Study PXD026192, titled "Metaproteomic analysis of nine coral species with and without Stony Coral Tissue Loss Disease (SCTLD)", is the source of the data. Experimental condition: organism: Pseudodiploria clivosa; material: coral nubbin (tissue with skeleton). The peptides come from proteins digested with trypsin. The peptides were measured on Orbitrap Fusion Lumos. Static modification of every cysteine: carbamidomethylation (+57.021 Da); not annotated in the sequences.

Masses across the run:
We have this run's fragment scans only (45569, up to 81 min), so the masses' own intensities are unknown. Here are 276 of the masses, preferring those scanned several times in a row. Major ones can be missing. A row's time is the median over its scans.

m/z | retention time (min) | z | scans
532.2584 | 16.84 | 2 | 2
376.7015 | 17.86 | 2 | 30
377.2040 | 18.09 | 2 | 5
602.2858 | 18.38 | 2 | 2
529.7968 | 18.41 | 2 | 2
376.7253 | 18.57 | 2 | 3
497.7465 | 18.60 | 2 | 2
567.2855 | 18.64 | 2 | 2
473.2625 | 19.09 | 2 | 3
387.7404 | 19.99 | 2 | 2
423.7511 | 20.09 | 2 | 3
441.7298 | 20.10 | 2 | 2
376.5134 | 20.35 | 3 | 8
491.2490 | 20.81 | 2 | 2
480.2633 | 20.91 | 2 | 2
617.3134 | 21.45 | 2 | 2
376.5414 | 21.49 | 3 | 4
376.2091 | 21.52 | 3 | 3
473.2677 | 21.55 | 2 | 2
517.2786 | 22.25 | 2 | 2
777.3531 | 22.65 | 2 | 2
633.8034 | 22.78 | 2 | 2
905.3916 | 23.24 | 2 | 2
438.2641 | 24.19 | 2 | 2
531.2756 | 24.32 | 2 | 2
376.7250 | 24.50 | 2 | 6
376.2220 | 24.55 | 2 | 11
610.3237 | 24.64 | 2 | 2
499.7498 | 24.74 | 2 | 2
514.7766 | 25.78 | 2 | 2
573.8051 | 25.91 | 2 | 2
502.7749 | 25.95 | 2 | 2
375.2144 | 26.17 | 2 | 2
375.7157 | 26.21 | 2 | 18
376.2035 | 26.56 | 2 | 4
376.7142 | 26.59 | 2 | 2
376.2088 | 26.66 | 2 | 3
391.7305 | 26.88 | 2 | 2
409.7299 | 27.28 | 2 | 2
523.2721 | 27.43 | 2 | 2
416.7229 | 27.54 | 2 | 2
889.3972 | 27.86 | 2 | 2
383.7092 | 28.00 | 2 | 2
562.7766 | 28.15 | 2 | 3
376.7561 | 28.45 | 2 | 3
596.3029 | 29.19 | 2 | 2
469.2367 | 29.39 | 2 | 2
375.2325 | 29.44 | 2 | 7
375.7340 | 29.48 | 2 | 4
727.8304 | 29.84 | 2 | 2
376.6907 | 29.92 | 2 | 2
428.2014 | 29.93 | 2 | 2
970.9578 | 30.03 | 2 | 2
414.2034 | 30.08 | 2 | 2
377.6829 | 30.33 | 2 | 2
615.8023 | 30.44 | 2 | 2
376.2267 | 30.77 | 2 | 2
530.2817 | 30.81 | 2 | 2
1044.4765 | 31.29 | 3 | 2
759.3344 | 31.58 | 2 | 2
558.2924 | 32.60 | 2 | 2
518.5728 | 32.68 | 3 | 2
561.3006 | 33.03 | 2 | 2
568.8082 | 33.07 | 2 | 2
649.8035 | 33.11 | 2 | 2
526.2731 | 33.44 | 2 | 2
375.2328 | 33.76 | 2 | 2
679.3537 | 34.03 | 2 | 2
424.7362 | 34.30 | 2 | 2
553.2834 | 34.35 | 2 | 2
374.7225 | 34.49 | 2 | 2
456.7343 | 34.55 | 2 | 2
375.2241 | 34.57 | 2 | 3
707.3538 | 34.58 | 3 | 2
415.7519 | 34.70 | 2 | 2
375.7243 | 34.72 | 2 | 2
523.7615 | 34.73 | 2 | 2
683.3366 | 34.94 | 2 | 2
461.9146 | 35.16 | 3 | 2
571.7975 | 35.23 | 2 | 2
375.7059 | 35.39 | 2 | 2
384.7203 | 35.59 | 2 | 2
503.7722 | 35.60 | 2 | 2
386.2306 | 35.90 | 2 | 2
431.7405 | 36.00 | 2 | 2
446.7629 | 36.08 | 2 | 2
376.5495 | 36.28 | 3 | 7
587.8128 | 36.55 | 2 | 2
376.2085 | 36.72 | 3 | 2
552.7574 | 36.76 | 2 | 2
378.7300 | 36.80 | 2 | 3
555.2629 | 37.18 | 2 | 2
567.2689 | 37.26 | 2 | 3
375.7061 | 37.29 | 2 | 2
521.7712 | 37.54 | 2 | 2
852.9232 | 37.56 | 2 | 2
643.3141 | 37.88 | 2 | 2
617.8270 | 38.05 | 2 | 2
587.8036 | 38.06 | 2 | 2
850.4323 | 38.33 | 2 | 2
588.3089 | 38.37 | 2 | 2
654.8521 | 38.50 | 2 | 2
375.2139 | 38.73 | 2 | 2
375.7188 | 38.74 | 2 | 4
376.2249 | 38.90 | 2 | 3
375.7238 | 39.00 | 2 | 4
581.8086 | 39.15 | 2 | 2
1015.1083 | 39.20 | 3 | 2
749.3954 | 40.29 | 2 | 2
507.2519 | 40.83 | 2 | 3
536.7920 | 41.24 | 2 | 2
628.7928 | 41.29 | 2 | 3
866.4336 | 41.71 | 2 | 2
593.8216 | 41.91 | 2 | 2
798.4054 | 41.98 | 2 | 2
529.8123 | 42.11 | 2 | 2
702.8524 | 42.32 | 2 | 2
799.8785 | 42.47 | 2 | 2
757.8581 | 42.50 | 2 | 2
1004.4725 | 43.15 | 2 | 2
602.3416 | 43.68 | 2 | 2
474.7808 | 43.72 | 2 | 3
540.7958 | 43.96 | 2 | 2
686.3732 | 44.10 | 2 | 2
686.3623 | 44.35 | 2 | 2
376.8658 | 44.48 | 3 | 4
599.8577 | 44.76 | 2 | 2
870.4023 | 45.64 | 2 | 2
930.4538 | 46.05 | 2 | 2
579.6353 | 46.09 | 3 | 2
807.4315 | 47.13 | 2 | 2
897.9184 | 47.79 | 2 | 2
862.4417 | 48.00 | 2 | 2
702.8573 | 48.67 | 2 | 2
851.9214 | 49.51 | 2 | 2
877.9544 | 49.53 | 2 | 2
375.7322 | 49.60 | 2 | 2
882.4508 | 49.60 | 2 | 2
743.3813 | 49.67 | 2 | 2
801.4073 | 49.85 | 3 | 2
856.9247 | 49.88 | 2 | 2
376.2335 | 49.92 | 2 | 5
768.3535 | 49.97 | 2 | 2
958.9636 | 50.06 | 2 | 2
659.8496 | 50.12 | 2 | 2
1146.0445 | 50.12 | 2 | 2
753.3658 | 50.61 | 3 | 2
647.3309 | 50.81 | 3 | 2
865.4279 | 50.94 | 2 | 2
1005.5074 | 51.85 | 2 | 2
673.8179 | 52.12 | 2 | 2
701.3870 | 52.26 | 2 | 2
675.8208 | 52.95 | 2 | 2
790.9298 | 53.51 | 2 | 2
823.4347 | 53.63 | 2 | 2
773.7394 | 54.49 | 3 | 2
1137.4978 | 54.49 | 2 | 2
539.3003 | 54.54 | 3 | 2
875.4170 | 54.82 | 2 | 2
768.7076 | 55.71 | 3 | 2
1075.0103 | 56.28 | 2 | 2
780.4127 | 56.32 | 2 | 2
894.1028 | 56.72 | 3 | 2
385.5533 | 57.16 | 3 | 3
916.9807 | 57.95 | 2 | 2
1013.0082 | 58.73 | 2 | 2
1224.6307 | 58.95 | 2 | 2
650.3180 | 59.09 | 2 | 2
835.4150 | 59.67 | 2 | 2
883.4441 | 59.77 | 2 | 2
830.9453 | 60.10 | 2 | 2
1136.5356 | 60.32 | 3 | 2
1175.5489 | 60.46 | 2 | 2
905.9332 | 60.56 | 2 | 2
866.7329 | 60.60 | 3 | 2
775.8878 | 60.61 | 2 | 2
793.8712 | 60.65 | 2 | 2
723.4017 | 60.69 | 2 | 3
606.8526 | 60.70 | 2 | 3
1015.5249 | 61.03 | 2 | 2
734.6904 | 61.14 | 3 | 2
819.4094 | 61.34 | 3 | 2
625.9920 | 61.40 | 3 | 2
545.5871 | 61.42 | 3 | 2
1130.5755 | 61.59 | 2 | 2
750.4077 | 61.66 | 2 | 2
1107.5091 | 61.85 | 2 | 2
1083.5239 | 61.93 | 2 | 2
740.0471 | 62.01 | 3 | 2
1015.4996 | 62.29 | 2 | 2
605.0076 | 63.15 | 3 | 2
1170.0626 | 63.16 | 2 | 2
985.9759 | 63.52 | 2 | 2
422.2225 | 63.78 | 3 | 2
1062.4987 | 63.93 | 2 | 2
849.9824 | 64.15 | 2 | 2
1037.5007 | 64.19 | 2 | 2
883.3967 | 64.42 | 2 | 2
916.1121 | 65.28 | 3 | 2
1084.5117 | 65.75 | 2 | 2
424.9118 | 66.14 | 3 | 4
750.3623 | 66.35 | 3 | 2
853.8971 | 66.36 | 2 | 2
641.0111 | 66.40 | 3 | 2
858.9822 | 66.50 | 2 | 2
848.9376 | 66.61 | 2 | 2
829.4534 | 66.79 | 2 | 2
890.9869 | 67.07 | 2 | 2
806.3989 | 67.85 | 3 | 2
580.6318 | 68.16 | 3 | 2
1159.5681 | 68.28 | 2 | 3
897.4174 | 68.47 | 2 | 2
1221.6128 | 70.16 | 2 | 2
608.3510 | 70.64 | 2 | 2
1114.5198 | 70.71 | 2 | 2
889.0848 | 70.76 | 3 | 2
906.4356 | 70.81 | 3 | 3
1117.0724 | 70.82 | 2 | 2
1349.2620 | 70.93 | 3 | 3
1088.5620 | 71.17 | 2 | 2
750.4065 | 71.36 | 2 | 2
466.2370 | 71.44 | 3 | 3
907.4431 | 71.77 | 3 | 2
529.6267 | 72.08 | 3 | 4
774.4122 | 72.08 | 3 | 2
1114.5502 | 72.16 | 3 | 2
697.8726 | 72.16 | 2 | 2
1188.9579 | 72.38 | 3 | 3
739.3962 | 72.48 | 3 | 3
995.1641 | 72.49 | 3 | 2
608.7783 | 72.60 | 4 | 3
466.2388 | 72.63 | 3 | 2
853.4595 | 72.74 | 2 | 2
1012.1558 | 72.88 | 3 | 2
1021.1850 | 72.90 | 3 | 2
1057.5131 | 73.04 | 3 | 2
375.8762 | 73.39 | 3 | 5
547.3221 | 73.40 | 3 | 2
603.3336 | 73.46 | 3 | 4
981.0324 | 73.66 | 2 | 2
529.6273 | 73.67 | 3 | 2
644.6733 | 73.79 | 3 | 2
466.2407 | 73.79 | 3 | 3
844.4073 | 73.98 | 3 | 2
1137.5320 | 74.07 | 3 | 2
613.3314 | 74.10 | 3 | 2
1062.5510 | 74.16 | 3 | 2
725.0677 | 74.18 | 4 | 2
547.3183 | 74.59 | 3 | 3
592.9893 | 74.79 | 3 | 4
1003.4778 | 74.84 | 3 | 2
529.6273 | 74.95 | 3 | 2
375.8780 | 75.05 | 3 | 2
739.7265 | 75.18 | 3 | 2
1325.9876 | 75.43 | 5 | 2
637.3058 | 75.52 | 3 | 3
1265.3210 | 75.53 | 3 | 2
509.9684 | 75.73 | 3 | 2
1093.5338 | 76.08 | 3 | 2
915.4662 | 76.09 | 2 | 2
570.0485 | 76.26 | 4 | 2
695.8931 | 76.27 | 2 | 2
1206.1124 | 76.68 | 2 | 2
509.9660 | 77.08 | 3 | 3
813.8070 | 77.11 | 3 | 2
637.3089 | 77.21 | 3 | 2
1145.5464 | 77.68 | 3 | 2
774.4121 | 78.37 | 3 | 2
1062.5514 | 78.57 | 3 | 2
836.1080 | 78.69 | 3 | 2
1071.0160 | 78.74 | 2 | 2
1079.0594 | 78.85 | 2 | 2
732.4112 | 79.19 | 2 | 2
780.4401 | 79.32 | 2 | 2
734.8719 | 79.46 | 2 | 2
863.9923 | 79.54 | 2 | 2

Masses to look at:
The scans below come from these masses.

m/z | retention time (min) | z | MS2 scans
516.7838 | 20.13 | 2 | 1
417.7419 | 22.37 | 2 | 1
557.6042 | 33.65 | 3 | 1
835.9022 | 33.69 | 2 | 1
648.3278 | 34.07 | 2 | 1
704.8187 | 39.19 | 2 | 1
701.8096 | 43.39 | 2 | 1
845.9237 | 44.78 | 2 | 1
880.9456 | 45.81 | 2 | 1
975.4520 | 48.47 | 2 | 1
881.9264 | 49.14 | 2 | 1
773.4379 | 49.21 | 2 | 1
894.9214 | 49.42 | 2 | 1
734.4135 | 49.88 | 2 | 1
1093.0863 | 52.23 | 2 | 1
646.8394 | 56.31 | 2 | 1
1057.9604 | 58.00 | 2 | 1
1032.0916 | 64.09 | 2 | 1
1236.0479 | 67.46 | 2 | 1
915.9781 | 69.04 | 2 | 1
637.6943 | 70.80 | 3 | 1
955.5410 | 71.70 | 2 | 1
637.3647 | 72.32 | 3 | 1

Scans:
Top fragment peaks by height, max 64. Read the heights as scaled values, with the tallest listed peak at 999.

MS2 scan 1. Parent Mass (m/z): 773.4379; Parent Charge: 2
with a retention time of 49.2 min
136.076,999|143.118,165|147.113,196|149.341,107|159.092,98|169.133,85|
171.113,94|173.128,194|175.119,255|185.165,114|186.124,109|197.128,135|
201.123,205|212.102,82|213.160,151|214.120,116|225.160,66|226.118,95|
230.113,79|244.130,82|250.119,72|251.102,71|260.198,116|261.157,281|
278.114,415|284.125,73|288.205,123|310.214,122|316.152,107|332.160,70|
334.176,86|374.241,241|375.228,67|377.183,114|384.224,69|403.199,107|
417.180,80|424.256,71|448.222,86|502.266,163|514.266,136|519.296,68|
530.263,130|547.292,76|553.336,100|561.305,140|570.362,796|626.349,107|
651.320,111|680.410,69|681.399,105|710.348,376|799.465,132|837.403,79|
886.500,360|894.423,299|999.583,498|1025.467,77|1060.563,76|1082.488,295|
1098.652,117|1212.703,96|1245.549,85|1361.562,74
ID: GIYNVLSTQPVLNK
Reliability: tentative, 50%
Close rivals: GLYNVLSTQPVLNK, tentative, 50%
Assignments (best match):
mz,ion
147.113,y1
261.157,y2
374.241,y3
570.362,y5
799.465,y7
886.500,y8
999.583,y9
1098.652,y10
1212.703,y11
171.113,b2
334.176,b3
448.222,b4
547.292,b5
244.130,y2-17
553.336,y5-17
681.399,y6-17
530.263,b5-17
143.118,a2
519.296,a5
169.133,internal PV-28
173.128,internal LS-28
185.165,internal VL-28
186.124,internal NV-28
197.128,internal PV
201.123,internal LS
212.102,internal TQ-18
213.160,internal VL
214.120,internal NV
226.118,internal QP
230.113,internal TQ
250.119,internal YN-28
278.114,internal YN
310.214,internal PVL
377.183,internal YNV
424.256,internal PVLN
136.076,imm. Y

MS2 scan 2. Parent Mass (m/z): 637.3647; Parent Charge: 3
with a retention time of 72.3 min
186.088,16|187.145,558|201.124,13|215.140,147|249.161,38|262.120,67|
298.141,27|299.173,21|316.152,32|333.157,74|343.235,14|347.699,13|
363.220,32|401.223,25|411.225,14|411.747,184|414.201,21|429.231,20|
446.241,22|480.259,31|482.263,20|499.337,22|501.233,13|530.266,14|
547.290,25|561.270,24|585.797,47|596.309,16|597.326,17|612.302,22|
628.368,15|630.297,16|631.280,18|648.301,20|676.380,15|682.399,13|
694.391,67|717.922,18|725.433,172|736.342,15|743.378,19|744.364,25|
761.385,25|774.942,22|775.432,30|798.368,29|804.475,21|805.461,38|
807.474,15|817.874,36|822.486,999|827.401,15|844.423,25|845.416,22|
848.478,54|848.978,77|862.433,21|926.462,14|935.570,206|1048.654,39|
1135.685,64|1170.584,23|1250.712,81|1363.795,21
ID: TLFNALDSILPPERPVK
Reliability: firm, 99%
Assignments:
mz,ion
343.235,y3
499.337,y4
725.433,y6
363.220,y6^2
822.486,y7
411.747,y7^2
935.570,y8
1048.654,y9
1135.685,y10
1250.712,y11
1363.795,y12
682.399,y12^2
717.922,y13^2
774.942,y14^2
848.478,y15^2
215.140,b2
547.290,b5
862.433,b8
804.475,y7-18
805.461,y7-17
530.266,b5-17
844.423,b8-18
775.432,b14-18^2
187.145,a2
186.088,internal NA
201.124,internal SI
262.120,internal FN
298.141,internal LDS-18
299.173,internal NAL
316.152,internal LDS
333.157,internal FNA
414.201,internal NALD
446.241,internal LFNA
480.259,internal PPER
676.380,internal PPERPV
848.978,y15^2 iso1

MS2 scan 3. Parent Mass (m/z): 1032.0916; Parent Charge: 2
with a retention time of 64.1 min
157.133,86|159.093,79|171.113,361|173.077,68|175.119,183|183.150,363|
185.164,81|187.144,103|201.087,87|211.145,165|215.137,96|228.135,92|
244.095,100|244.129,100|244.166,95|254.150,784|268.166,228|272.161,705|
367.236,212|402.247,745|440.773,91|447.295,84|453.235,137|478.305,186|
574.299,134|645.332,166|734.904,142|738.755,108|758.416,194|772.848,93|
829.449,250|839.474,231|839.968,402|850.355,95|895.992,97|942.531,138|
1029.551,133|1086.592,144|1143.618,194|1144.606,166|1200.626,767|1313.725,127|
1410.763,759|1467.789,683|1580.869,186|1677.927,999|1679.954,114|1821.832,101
ID: AVTLPLGPIGGGSIALAGDGGLR with an M+1 precursor
Reliability: firm, 99%
Assignments:
mz,ion
175.119,y1
402.247,y4
574.299,y6
645.332,y7
758.416,y8
829.449,y9
942.531,y10
1029.551,y11
1086.592,y12
1143.618,y13
1200.626,y14
1313.725,y15
1410.763,y16
1467.789,y17
1580.869,y18
1677.927,y19
839.474,y19^2
895.992,y20^2
171.113,b2
272.161,b3
254.150,b3-18
367.236,b4-18
244.166,a3
183.150,internal LP-28
187.144,internal TL-28
211.145,internal LP
215.137,internal TL
228.135,internal IGG
268.166,internal PLG
478.305,internal PLGPI
839.968,y19^2 iso1

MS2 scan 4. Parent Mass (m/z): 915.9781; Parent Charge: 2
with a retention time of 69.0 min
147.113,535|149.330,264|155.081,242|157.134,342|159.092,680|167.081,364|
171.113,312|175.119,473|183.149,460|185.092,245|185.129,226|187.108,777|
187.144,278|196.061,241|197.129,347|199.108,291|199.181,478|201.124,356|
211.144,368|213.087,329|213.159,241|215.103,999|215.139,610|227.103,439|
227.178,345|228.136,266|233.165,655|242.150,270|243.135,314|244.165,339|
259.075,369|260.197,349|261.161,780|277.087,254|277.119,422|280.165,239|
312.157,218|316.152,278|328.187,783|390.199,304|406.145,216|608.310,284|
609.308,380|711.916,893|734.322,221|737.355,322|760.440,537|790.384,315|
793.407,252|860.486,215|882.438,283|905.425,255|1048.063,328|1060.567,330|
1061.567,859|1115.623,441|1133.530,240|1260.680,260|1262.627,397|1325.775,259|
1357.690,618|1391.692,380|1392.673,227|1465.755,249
ID: DVILESNPLLEAFGN[+0.9840]AK
Reliability: tentative, 50%
Close rivals: other, tentative, 50%
Assignments:
mz,ion
147.113,y1
390.199,y4
608.310,y6
737.355,y7
1060.567,y10
215.103,b2
328.187,b3
201.124,y2-17
316.152,y3-17
187.108,a2

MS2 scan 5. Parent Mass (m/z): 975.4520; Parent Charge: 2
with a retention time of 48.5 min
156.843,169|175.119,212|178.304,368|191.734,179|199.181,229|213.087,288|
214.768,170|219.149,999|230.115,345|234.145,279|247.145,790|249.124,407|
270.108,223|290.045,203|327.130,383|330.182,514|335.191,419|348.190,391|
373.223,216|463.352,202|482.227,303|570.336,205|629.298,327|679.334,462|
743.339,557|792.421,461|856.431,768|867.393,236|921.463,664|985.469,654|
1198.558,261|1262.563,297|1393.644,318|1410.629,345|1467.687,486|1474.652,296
ID: VFTAGPDNYELNFM[+15.9949]TSK
Reliability: firm, 99%
Assignments:
mz,ion
234.145,y2
335.191,y3
482.227,y4
629.298,y5
743.339,y6
856.431,y7
985.469,y8
1262.563,y10
1474.652,y12
247.145,b2
348.190,b3
792.421,y7-64
921.463,y8-64
330.182,b3-18
219.149,a2
213.087,internal PD
230.115,internal TAG
249.124,internal FT
270.108,internal GPD
327.130,internal PDN

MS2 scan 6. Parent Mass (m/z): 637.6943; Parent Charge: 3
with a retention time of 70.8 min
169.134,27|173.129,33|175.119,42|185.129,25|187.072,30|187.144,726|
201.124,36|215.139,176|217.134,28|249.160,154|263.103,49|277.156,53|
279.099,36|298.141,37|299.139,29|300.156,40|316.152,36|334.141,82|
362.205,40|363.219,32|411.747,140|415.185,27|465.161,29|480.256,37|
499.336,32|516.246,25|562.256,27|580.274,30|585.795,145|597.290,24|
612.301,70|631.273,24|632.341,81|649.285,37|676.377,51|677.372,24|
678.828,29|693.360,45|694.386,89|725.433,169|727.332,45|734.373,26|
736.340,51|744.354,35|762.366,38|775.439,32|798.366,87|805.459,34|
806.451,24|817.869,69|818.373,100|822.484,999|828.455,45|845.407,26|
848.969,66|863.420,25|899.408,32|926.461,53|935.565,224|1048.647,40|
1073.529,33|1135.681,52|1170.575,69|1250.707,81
Against scan 2, this peptide measures about 0.99 Da heavier. The peaks in common include scan 2's y6, y6^2, y7, y7^2, y8, y9, y10 and y11. Moved by the same mass, divided by the ion's charge: scan 2's b8 to 863.420, y14^2 to 775.439, y15^2 to 848.969.
ID: TLFN[+0.9840]ALDSILPPERPVK
Reliability: good, 95%
Assignments:
mz,ion
499.336,y4
725.433,y6
363.219,y6^2
822.484,y7
411.747,y7^2
935.565,y8
1048.647,y9
1135.681,y10
1250.707,y11
775.439,y14^2
848.969,y15^2
215.139,b2
362.205,b3
863.420,b8
805.459,y7-17
845.407,b8-18
187.144,a2
173.129,internal SI-28
185.129,internal AL
187.072,internal N[+0.9840]A
201.124,internal SI
263.103,internal FN[+0.9840]
298.141,internal LDS-18
300.156,internal N[+0.9840]AL
316.152,internal LDS
334.141,internal FN[+0.9840]A
415.185,internal N[+0.9840]ALD
480.256,internal PPER
676.377,internal PPERPV

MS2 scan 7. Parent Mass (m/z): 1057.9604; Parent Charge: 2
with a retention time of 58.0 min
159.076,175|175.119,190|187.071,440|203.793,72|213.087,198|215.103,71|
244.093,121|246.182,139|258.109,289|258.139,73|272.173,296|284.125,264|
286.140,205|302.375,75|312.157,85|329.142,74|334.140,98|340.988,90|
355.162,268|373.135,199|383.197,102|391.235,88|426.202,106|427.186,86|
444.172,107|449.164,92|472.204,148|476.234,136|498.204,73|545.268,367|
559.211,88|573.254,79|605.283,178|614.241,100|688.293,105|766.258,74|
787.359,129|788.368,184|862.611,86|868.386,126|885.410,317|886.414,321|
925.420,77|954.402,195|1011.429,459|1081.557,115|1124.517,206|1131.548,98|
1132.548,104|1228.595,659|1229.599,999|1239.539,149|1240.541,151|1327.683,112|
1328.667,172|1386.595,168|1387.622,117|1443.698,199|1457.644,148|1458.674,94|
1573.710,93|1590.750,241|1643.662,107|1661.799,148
ID: GEVN[+0.9840]AADAFDIGSFDEDDVK
Reliability: good, 90%
Assignments:
mz,ion
246.182,y2
476.234,y4
605.283,y5
954.402,y8
1011.429,y9
1124.517,y10
1239.539,y11
1386.595,y12
1457.644,y13
187.071,b2
286.140,b3
472.204,b5
159.076,a2
258.109,internal N[+0.9840]AA
334.140,internal DAF
373.135,internal N[+0.9840]AAD
449.164,internal DAFD
1240.541,y11 iso1

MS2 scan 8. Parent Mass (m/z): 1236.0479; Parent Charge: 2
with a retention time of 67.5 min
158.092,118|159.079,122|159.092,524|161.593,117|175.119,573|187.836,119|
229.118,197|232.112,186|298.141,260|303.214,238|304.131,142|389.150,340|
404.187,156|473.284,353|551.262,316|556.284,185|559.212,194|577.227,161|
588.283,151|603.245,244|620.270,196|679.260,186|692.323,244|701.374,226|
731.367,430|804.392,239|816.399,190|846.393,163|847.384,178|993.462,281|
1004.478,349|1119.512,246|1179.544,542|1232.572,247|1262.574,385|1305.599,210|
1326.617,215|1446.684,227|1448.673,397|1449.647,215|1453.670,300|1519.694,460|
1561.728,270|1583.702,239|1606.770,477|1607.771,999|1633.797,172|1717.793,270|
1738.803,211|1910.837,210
ID: VECVGDDIAWM[+15.9949]WFDEEGQLR
Reliability: good, 85%
Close rivals: other, speculative, 15%
Assignments:
mz,ion
175.119,y1
473.284,y4
731.367,y6
846.393,y7
993.462,y8
1179.544,y9
1583.702,y12
229.118,b2
389.150,b3
158.092,y1-17
1262.574,y10-64
1519.694,y12-64
159.092,imm. W

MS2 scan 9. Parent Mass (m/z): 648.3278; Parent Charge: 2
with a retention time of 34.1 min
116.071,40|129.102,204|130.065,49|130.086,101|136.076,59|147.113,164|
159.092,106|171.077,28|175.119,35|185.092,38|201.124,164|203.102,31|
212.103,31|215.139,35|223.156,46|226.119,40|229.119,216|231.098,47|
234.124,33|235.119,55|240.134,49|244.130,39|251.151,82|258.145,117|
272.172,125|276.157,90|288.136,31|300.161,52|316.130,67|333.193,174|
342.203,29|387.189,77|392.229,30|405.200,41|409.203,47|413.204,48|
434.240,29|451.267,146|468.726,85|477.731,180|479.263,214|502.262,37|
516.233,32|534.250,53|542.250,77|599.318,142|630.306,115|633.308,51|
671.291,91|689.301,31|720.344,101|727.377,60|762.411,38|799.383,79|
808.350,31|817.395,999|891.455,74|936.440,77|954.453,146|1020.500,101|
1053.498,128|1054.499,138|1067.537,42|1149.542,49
ID: DLLHPSVEEEK
Reliability: firm, 98%
Assignments:
mz,ion
147.113,y1
276.157,y2
405.200,y3
633.308,y5
720.344,y6
817.395,y7
409.203,y7^2
954.453,y8
477.731,y8^2
1067.537,y9
229.119,b2
342.203,b3
479.263,b4
762.411,b7
891.455,b8
1020.500,b9
1149.542,b10
129.102,y1-18
130.086,y1-17
258.145,y2-18
387.189,y3-18
516.233,y4-18
799.383,y7-18
936.440,y8-18
468.726,y8-18^2
201.124,a2
451.267,a4
185.092,internal PS
223.156,internal LH-28
235.119,internal HP
251.151,internal LH
413.204,internal PSVE
542.250,internal PSVEE
671.291,internal PSVEEE

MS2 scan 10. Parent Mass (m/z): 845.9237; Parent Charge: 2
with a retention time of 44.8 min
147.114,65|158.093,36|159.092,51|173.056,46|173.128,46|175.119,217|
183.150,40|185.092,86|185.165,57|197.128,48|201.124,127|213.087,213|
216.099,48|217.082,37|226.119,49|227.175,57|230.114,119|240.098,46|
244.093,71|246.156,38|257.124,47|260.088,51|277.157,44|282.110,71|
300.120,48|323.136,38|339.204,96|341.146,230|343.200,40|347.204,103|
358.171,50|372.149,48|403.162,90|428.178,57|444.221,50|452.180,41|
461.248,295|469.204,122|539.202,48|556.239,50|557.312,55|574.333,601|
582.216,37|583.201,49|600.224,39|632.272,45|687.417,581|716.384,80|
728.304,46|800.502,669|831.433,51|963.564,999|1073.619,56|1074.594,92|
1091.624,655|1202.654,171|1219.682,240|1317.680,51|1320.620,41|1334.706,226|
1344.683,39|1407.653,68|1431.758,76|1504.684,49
ID: GDSPDQQYLILNTAR
Reliability: firm, 99%
Assignments:
mz,ion
175.119,y1
246.156,y2
347.204,y3
461.248,y4
574.333,y5
687.417,y6
800.502,y7
963.564,y8
1091.624,y9
1219.682,y10
1334.706,y11
1431.758,y12
716.384,y12^2
173.056,b2
260.088,b3
600.224,b6
158.093,y1-17
444.221,y4-17
1073.619,y9-18
1074.594,y9-17
1202.654,y10-17
1317.680,y11-17
582.216,b6-18
583.201,b6-17
185.092,internal SP
213.087,internal PD
216.099,internal NT
227.175,internal LI
244.093,internal DQ
257.124,internal QQ
277.157,internal YL
282.110,internal DSP-18
300.120,internal DSP
341.146,internal PDQ
372.149,internal DQQ
428.178,internal SPDQ
469.204,internal PDQQ
632.272,internal PDQQY

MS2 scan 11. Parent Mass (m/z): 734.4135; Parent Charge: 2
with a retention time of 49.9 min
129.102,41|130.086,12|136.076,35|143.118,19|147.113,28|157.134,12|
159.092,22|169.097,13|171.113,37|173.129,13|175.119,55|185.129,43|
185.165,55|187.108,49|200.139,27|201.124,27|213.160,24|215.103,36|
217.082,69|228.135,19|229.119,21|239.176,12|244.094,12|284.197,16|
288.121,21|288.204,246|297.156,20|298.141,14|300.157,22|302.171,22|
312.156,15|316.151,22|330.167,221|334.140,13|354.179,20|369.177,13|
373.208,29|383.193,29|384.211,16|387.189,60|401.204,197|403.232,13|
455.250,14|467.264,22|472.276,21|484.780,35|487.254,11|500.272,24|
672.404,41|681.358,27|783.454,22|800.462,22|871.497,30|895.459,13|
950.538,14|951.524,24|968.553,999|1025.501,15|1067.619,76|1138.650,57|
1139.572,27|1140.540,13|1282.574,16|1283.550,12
ID: TN[+0.9840]IAVPAQGIVDIR
Reliability: firm, 98%
Assignments:
mz,ion
175.119,y1
288.204,y2
403.232,y3
672.404,y6
800.462,y7
871.497,y8
968.553,y9
484.780,y9^2
1067.619,y10
1138.650,y11
217.082,b2
330.167,b3
401.204,b4
500.272,b5
950.538,y9-18
951.524,y9-17
312.156,b3-18
383.193,b4-18
302.171,a3
373.208,a4
472.276,a5
143.118,internal AV-28
157.134,internal IA-28
169.097,internal PA
171.113,internal AV
185.129,internal IA
185.165,internal IV-28
187.108,internal VD-28
201.124,internal N[+0.9840]I-28
213.160,internal IV
215.103,internal VD
229.119,internal N[+0.9840]I
284.197,internal IAV
297.156,internal PAQ
300.157,internal N[+0.9840]IA
354.179,internal PAQG
467.264,internal PAQGI

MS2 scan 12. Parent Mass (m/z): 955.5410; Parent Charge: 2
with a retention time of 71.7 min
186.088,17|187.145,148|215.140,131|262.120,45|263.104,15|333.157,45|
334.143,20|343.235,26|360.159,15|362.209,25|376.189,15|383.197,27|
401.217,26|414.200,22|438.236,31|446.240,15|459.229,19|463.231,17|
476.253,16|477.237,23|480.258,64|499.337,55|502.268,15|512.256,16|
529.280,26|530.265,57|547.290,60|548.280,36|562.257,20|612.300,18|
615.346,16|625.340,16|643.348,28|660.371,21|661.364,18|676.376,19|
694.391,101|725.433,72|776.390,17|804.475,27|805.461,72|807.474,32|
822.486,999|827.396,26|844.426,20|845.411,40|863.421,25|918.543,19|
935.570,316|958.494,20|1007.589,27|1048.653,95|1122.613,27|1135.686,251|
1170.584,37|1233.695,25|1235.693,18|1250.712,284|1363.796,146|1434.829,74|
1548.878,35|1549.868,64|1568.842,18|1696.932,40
The same neutral mass as scan 2, at another charge. Recurring here: that scan's y4, y6, y7, y8, y9, y10, y11 and y12.
ID: TLFNALDSILPPERPVK
Reliability: firm, 99%
Assignments:
mz,ion
343.235,y3
499.337,y4
725.433,y6
822.486,y7
935.570,y8
1048.653,y9
1135.686,y10
1250.712,y11
1363.796,y12
1434.829,y13
1548.878,y14
215.140,b2
362.209,b3
476.253,b4
547.290,b5
660.371,b6
804.475,y7-18
805.461,y7-17
918.543,y8-17
1233.695,y11-17
459.229,b4-17
529.280,b5-18
530.265,b5-17
643.348,b6-17
844.426,b8-18
845.411,b8-17
958.494,b9-17
187.145,a2
186.088,internal NA
262.120,internal FN
333.157,internal FNA
414.200,internal NALD
446.240,internal LFNA
480.258,internal PPER
676.376,internal PPERPV
1549.868,y14 iso1

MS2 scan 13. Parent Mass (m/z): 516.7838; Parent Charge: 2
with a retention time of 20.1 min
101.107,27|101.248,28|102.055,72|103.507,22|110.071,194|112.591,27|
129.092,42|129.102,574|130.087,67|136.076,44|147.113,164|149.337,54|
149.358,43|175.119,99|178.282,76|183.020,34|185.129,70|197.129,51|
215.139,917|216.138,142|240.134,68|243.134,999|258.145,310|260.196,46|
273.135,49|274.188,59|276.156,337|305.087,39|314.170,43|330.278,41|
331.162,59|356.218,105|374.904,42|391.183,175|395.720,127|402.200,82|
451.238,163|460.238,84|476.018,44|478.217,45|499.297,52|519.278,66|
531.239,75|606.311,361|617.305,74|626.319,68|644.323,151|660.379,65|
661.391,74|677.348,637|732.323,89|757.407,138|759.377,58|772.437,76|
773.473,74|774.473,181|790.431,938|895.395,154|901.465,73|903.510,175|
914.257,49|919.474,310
ID: LELASKN[+0.9840]EK
Reliability: firm, 99%
Assignments:
mz,ion
147.113,y1
276.156,y2
391.183,y3
519.278,y4
606.311,y5
677.348,y6
790.431,y7
395.720,y7^2
919.474,y8
460.238,y8^2
243.134,b2
356.218,b3
757.407,b7
129.102,y1-18
130.087,y1-17
258.145,y2-18
901.465,y8-18
451.238,y8-18^2
215.139,a2
185.129,internal LA
314.170,internal ELA
331.162,internal SKN[+0.9840]
402.200,internal ASKN[+0.9840]
101.107,imm. K
102.055,imm. E

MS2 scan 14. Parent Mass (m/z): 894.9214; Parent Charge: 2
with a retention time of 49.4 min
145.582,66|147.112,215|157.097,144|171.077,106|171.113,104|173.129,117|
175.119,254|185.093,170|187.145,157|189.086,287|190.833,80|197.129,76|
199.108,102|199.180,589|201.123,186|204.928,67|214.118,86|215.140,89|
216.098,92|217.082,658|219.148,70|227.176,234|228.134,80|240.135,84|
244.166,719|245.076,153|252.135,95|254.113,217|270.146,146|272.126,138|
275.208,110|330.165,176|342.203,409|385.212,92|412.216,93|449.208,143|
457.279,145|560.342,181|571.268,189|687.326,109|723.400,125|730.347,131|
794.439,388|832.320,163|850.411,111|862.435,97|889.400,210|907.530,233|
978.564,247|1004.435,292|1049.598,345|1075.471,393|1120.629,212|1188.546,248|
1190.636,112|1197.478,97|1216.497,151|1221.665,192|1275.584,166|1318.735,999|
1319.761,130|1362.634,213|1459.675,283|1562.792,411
ID: SELPSSLADMADDNVPK
Reliability: firm, 99%
Assignments:
mz,ion
147.112,y1
244.166,y2
457.279,y4
687.326,y6
889.400,y8
1004.435,y9
1075.471,y10
1188.546,y11
1275.584,y12
1362.634,y13
1459.675,y14
730.347,y14^2
217.082,b2
330.165,b3
189.086,a2
254.113,internal PSS-18
272.126,internal PSS
571.268,internal PSSLAD

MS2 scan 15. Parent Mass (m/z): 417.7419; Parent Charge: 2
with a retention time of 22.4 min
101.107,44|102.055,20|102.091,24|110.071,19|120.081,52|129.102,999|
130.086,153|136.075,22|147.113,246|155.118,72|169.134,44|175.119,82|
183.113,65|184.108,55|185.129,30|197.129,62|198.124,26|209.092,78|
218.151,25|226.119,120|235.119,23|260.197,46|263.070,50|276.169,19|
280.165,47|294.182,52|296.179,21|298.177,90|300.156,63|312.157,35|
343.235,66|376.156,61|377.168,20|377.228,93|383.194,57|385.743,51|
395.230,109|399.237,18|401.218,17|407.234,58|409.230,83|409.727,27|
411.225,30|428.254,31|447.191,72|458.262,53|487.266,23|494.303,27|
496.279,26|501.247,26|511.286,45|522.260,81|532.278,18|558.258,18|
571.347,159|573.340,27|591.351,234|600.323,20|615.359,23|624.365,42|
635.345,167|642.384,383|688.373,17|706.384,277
ID: KALDM[+15.9949]IK
Reliability: firm, 99%
Assignments:
mz,ion
147.113,y1
260.197,y2
407.234,y3
522.260,y4
635.345,y5
706.384,y6
428.254,b4
688.373,b6
129.102,y1-18
130.086,y1-17
343.235,y3-64
458.262,y4-64
571.347,y5-64
642.384,y6-64
183.113,b2-17
411.225,b4-17
511.286,b5-64
558.258,b5-17
101.107,a1
385.743,p-64^2
409.230,p-17^2
300.156,internal ALD
376.156,internal LDM[+15.9949]
447.191,internal ALDM[+15.9949]

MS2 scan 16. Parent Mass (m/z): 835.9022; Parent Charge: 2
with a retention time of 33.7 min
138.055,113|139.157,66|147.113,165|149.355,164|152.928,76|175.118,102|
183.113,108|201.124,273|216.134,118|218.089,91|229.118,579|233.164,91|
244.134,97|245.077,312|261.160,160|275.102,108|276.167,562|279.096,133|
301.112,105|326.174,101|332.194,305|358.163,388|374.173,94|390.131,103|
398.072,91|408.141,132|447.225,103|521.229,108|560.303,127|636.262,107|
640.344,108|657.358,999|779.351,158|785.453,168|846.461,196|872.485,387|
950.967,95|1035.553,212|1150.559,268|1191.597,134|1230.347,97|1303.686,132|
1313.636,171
ID: not identified

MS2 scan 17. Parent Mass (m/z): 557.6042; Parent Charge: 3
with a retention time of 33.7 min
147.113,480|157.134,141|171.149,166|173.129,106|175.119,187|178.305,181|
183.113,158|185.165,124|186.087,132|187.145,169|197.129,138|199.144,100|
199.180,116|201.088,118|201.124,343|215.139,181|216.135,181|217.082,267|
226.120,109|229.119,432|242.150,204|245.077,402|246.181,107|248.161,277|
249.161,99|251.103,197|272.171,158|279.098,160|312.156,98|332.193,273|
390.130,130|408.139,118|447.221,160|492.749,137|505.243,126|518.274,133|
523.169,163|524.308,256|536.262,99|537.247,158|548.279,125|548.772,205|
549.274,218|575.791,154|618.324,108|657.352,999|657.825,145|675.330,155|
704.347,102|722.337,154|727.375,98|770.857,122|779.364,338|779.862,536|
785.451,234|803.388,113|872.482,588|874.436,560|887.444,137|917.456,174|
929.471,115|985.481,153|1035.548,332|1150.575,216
ID: none found

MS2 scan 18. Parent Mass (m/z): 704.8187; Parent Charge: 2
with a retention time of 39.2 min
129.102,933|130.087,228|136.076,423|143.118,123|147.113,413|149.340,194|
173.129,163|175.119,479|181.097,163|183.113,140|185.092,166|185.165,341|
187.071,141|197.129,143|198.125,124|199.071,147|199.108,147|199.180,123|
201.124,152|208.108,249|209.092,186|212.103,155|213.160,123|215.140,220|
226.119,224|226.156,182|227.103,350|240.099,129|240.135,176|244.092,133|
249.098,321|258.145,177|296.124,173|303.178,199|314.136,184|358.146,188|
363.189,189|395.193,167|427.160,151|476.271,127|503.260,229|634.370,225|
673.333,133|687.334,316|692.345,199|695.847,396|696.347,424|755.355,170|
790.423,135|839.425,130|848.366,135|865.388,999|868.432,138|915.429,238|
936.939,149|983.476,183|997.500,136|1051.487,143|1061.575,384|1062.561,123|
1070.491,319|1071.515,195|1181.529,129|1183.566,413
ID: MPESVPMDNFNK
Reliability: good, 90%
Assignments:
mz,ion
147.113,y1
865.388,y7
1051.487,y9
358.146,b3
129.102,y1-18
130.087,y1-17
848.366,y7-17
427.160,b4-18

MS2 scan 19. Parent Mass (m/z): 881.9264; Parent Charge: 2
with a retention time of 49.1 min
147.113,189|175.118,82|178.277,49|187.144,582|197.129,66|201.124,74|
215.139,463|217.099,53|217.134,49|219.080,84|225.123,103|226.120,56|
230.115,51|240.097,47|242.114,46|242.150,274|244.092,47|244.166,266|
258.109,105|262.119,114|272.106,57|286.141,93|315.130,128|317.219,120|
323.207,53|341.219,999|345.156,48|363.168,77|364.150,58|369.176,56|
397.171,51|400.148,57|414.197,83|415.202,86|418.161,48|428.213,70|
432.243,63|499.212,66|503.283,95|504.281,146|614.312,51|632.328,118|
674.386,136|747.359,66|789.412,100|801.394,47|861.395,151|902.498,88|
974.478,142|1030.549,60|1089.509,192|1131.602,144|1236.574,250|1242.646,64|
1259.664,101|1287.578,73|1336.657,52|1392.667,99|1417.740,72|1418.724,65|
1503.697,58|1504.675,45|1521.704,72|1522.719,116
ID: IQEGVFDINN[+0.9840]EAN[+0.9840]GIK
Reliability: good, 90%
Close rivals: IQEGVFDIN[+0.9840]NEAN[+0.9840]GIK, speculative, 5%
Assignments (best match):
mz,ion
147.113,y1
317.219,y3
432.243,y4
503.283,y5
632.328,y6
747.359,y7
861.395,y8
974.478,y9
1089.509,y10
1236.574,y11
1392.667,y13
1521.704,y14
242.150,b2
428.213,b4
614.312,y6-18
1503.697,y14-18
1504.675,y14-17
225.123,b2-17
244.092,internal AN[+0.9840]G
286.141,internal EGV
315.130,internal QEG
414.197,internal QEGV
1522.719,y14 iso1

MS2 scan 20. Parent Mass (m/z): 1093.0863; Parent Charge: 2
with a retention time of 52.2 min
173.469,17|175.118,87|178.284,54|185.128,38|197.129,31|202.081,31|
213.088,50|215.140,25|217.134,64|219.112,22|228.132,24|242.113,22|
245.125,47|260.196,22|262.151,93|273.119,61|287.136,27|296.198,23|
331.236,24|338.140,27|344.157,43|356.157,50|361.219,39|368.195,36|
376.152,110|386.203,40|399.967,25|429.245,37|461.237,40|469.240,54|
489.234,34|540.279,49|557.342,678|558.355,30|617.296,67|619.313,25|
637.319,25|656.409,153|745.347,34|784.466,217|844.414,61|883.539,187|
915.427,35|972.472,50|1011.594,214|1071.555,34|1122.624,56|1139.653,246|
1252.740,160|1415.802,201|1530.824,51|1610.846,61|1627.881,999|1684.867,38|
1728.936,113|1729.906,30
ID: LASGGATPDYLQQVQVPVVSR
Reliability: firm, 99%
Assignments:
mz,ion
175.118,y1
262.151,y2
361.219,y3
557.342,y5
656.409,y6
784.466,y7
883.539,y8
1011.594,y9
1139.653,y10
1252.740,y11
1415.802,y12
1530.824,y13
1627.881,y14
1728.936,y15
185.128,b2
386.203,b5
245.125,y2-17
1122.624,y10-17
368.195,b5-18
540.279,b7-18
915.427,b10-18
197.129,internal VP
202.081,internal SGG
213.088,internal PD
228.132,internal QV
273.119,internal ASGG
287.136,internal GGAT
296.198,internal VPV
376.152,internal PDY
489.234,internal PDYL
617.296,internal PDYLQ
745.347,internal PDYLQQ

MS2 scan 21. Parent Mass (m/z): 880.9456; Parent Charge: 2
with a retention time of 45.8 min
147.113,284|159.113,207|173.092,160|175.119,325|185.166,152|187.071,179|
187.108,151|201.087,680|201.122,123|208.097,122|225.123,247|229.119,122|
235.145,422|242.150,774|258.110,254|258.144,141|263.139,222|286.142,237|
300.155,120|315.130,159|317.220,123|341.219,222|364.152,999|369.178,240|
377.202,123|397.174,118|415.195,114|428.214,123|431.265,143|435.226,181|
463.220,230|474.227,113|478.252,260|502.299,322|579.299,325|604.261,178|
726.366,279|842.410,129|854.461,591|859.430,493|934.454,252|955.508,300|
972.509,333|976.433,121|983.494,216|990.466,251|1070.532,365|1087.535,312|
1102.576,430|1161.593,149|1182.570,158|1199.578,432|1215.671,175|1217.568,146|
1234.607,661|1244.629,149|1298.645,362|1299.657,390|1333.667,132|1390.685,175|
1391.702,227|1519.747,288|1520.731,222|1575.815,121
Compared with scan 19, the neutral mass is about 1.96 Da lighter. Recurring here: that scan's b2, b4, y1 and y3. Moved by the same mass: scan 19's y8 to 859.430, y9 to 972.509, y10 to 1087.535, y11 to 1234.607, y13 to 1390.685.
ID: IQEGVFDINNEANGIK
Reliability: firm, 99%
Assignments:
mz,ion
147.113,y1
317.220,y3
431.265,y4
502.299,y5
859.430,y8
972.509,y9
1087.535,y10
1234.607,y11
1333.667,y12
1390.685,y13
1519.747,y14
242.150,b2
428.214,b4
842.410,y8-17
478.252,y9-17^2
1070.532,y10-17
1217.568,y11-17
225.123,b2-17
286.142,internal EGV
315.130,internal QEG

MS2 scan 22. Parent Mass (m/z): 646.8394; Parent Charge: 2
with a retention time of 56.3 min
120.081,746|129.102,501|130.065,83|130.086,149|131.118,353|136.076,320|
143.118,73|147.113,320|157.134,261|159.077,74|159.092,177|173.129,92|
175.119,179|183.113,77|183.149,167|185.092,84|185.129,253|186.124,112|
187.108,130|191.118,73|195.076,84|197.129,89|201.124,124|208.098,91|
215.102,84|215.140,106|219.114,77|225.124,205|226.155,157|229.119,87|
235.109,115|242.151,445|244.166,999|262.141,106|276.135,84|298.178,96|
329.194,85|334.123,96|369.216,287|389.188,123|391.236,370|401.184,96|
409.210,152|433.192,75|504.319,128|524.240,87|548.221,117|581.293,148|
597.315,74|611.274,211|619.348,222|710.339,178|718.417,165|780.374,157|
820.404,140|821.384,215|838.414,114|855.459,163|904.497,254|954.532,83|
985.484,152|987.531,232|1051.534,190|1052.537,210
ID: LQM[+15.9949]WVDIFPK
Reliability: firm, 99%
Assignments:
mz,ion
147.113,y1
244.166,y2
391.236,y3
504.319,y4
619.348,y5
718.417,y6
904.497,y7
1051.534,y8
242.151,b2
389.188,b3
129.102,y1-18
130.086,y1-17
226.155,y2-18
987.531,y8-64
581.293,y9-18^2
225.124,b2-17
401.184,internal WVD
433.192,internal M[+15.9949]WV
548.221,internal M[+15.9949]WVD
120.081,imm. F
159.092,imm. W
1052.537,y8 iso1

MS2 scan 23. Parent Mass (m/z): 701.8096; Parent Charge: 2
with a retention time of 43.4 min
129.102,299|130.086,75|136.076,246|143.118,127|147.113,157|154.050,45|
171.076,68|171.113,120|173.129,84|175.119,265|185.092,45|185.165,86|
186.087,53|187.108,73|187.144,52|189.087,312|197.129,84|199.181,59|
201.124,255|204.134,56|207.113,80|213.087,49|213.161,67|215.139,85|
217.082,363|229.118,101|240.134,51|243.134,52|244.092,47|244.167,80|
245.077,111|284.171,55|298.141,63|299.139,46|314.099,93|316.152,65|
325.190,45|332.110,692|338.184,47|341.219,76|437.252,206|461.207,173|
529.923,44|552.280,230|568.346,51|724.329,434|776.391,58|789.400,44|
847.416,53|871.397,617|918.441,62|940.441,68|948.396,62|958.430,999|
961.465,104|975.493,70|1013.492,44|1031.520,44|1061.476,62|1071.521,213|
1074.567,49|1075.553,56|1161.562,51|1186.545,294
ID: SEDLSFGN[+0.9840]DVYR
Reliability: firm, 98%
Assignments:
mz,ion
175.119,y1
338.184,y2
437.252,y3
552.280,y4
724.329,y6
871.397,y7
958.430,y8
1071.521,y9
1186.545,y10
217.082,b2
332.110,b3
314.099,b3-18
189.087,a2
173.129,internal LS-28
201.124,internal LS
229.118,internal DL
245.077,internal ED
298.141,internal DLS-18
316.152,internal DLS
136.076,imm. Y

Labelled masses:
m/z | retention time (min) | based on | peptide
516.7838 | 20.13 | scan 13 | LELASKN[+0.9840]EK
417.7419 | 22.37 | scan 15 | KALDM[+15.9949]IK
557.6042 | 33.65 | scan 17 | unknown
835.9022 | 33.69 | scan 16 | unknown
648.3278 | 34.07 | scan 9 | DLLHPSVEEEK
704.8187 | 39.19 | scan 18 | MPESVPMDNFNK
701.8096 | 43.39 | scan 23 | SEDLSFGN[+0.9840]DVYR
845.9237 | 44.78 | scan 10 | GDSPDQQYLILNTAR
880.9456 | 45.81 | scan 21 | IQEGVFDINNEANGIK
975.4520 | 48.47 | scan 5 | VFTAGPDNYELNFM[+15.9949]TSK
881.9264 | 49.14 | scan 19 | IQEGVFDINN[+0.9840]EAN[+0.9840]GIK (site uncertain)
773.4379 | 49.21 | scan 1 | GIYNVLSTQPVLNK (I or L uncertain)
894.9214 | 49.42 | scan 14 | SELPSSLADMADDNVPK
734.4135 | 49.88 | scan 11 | TN[+0.9840]IAVPAQGIVDIR
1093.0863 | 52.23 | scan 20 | LASGGATPDYLQQVQVPVVSR
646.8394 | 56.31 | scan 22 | LQM[+15.9949]WVDIFPK
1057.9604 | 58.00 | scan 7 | GEVN[+0.9840]AADAFDIGSFDEDDVK
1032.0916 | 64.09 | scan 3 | AVTLPLGPIGGGSIALAGDGGLR with an M+1 precursor
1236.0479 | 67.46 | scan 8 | VECVGDDIAWM[+15.9949]WFDEEGQLR
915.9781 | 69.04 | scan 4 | DVILESNPLLEAFGN[+0.9840]AK (only a guess)
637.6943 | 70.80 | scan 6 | TLFN[+0.9840]ALDSILPPERPVK
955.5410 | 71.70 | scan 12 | TLFNALDSILPPERPVK
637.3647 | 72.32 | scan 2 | TLFNALDSILPPERPVK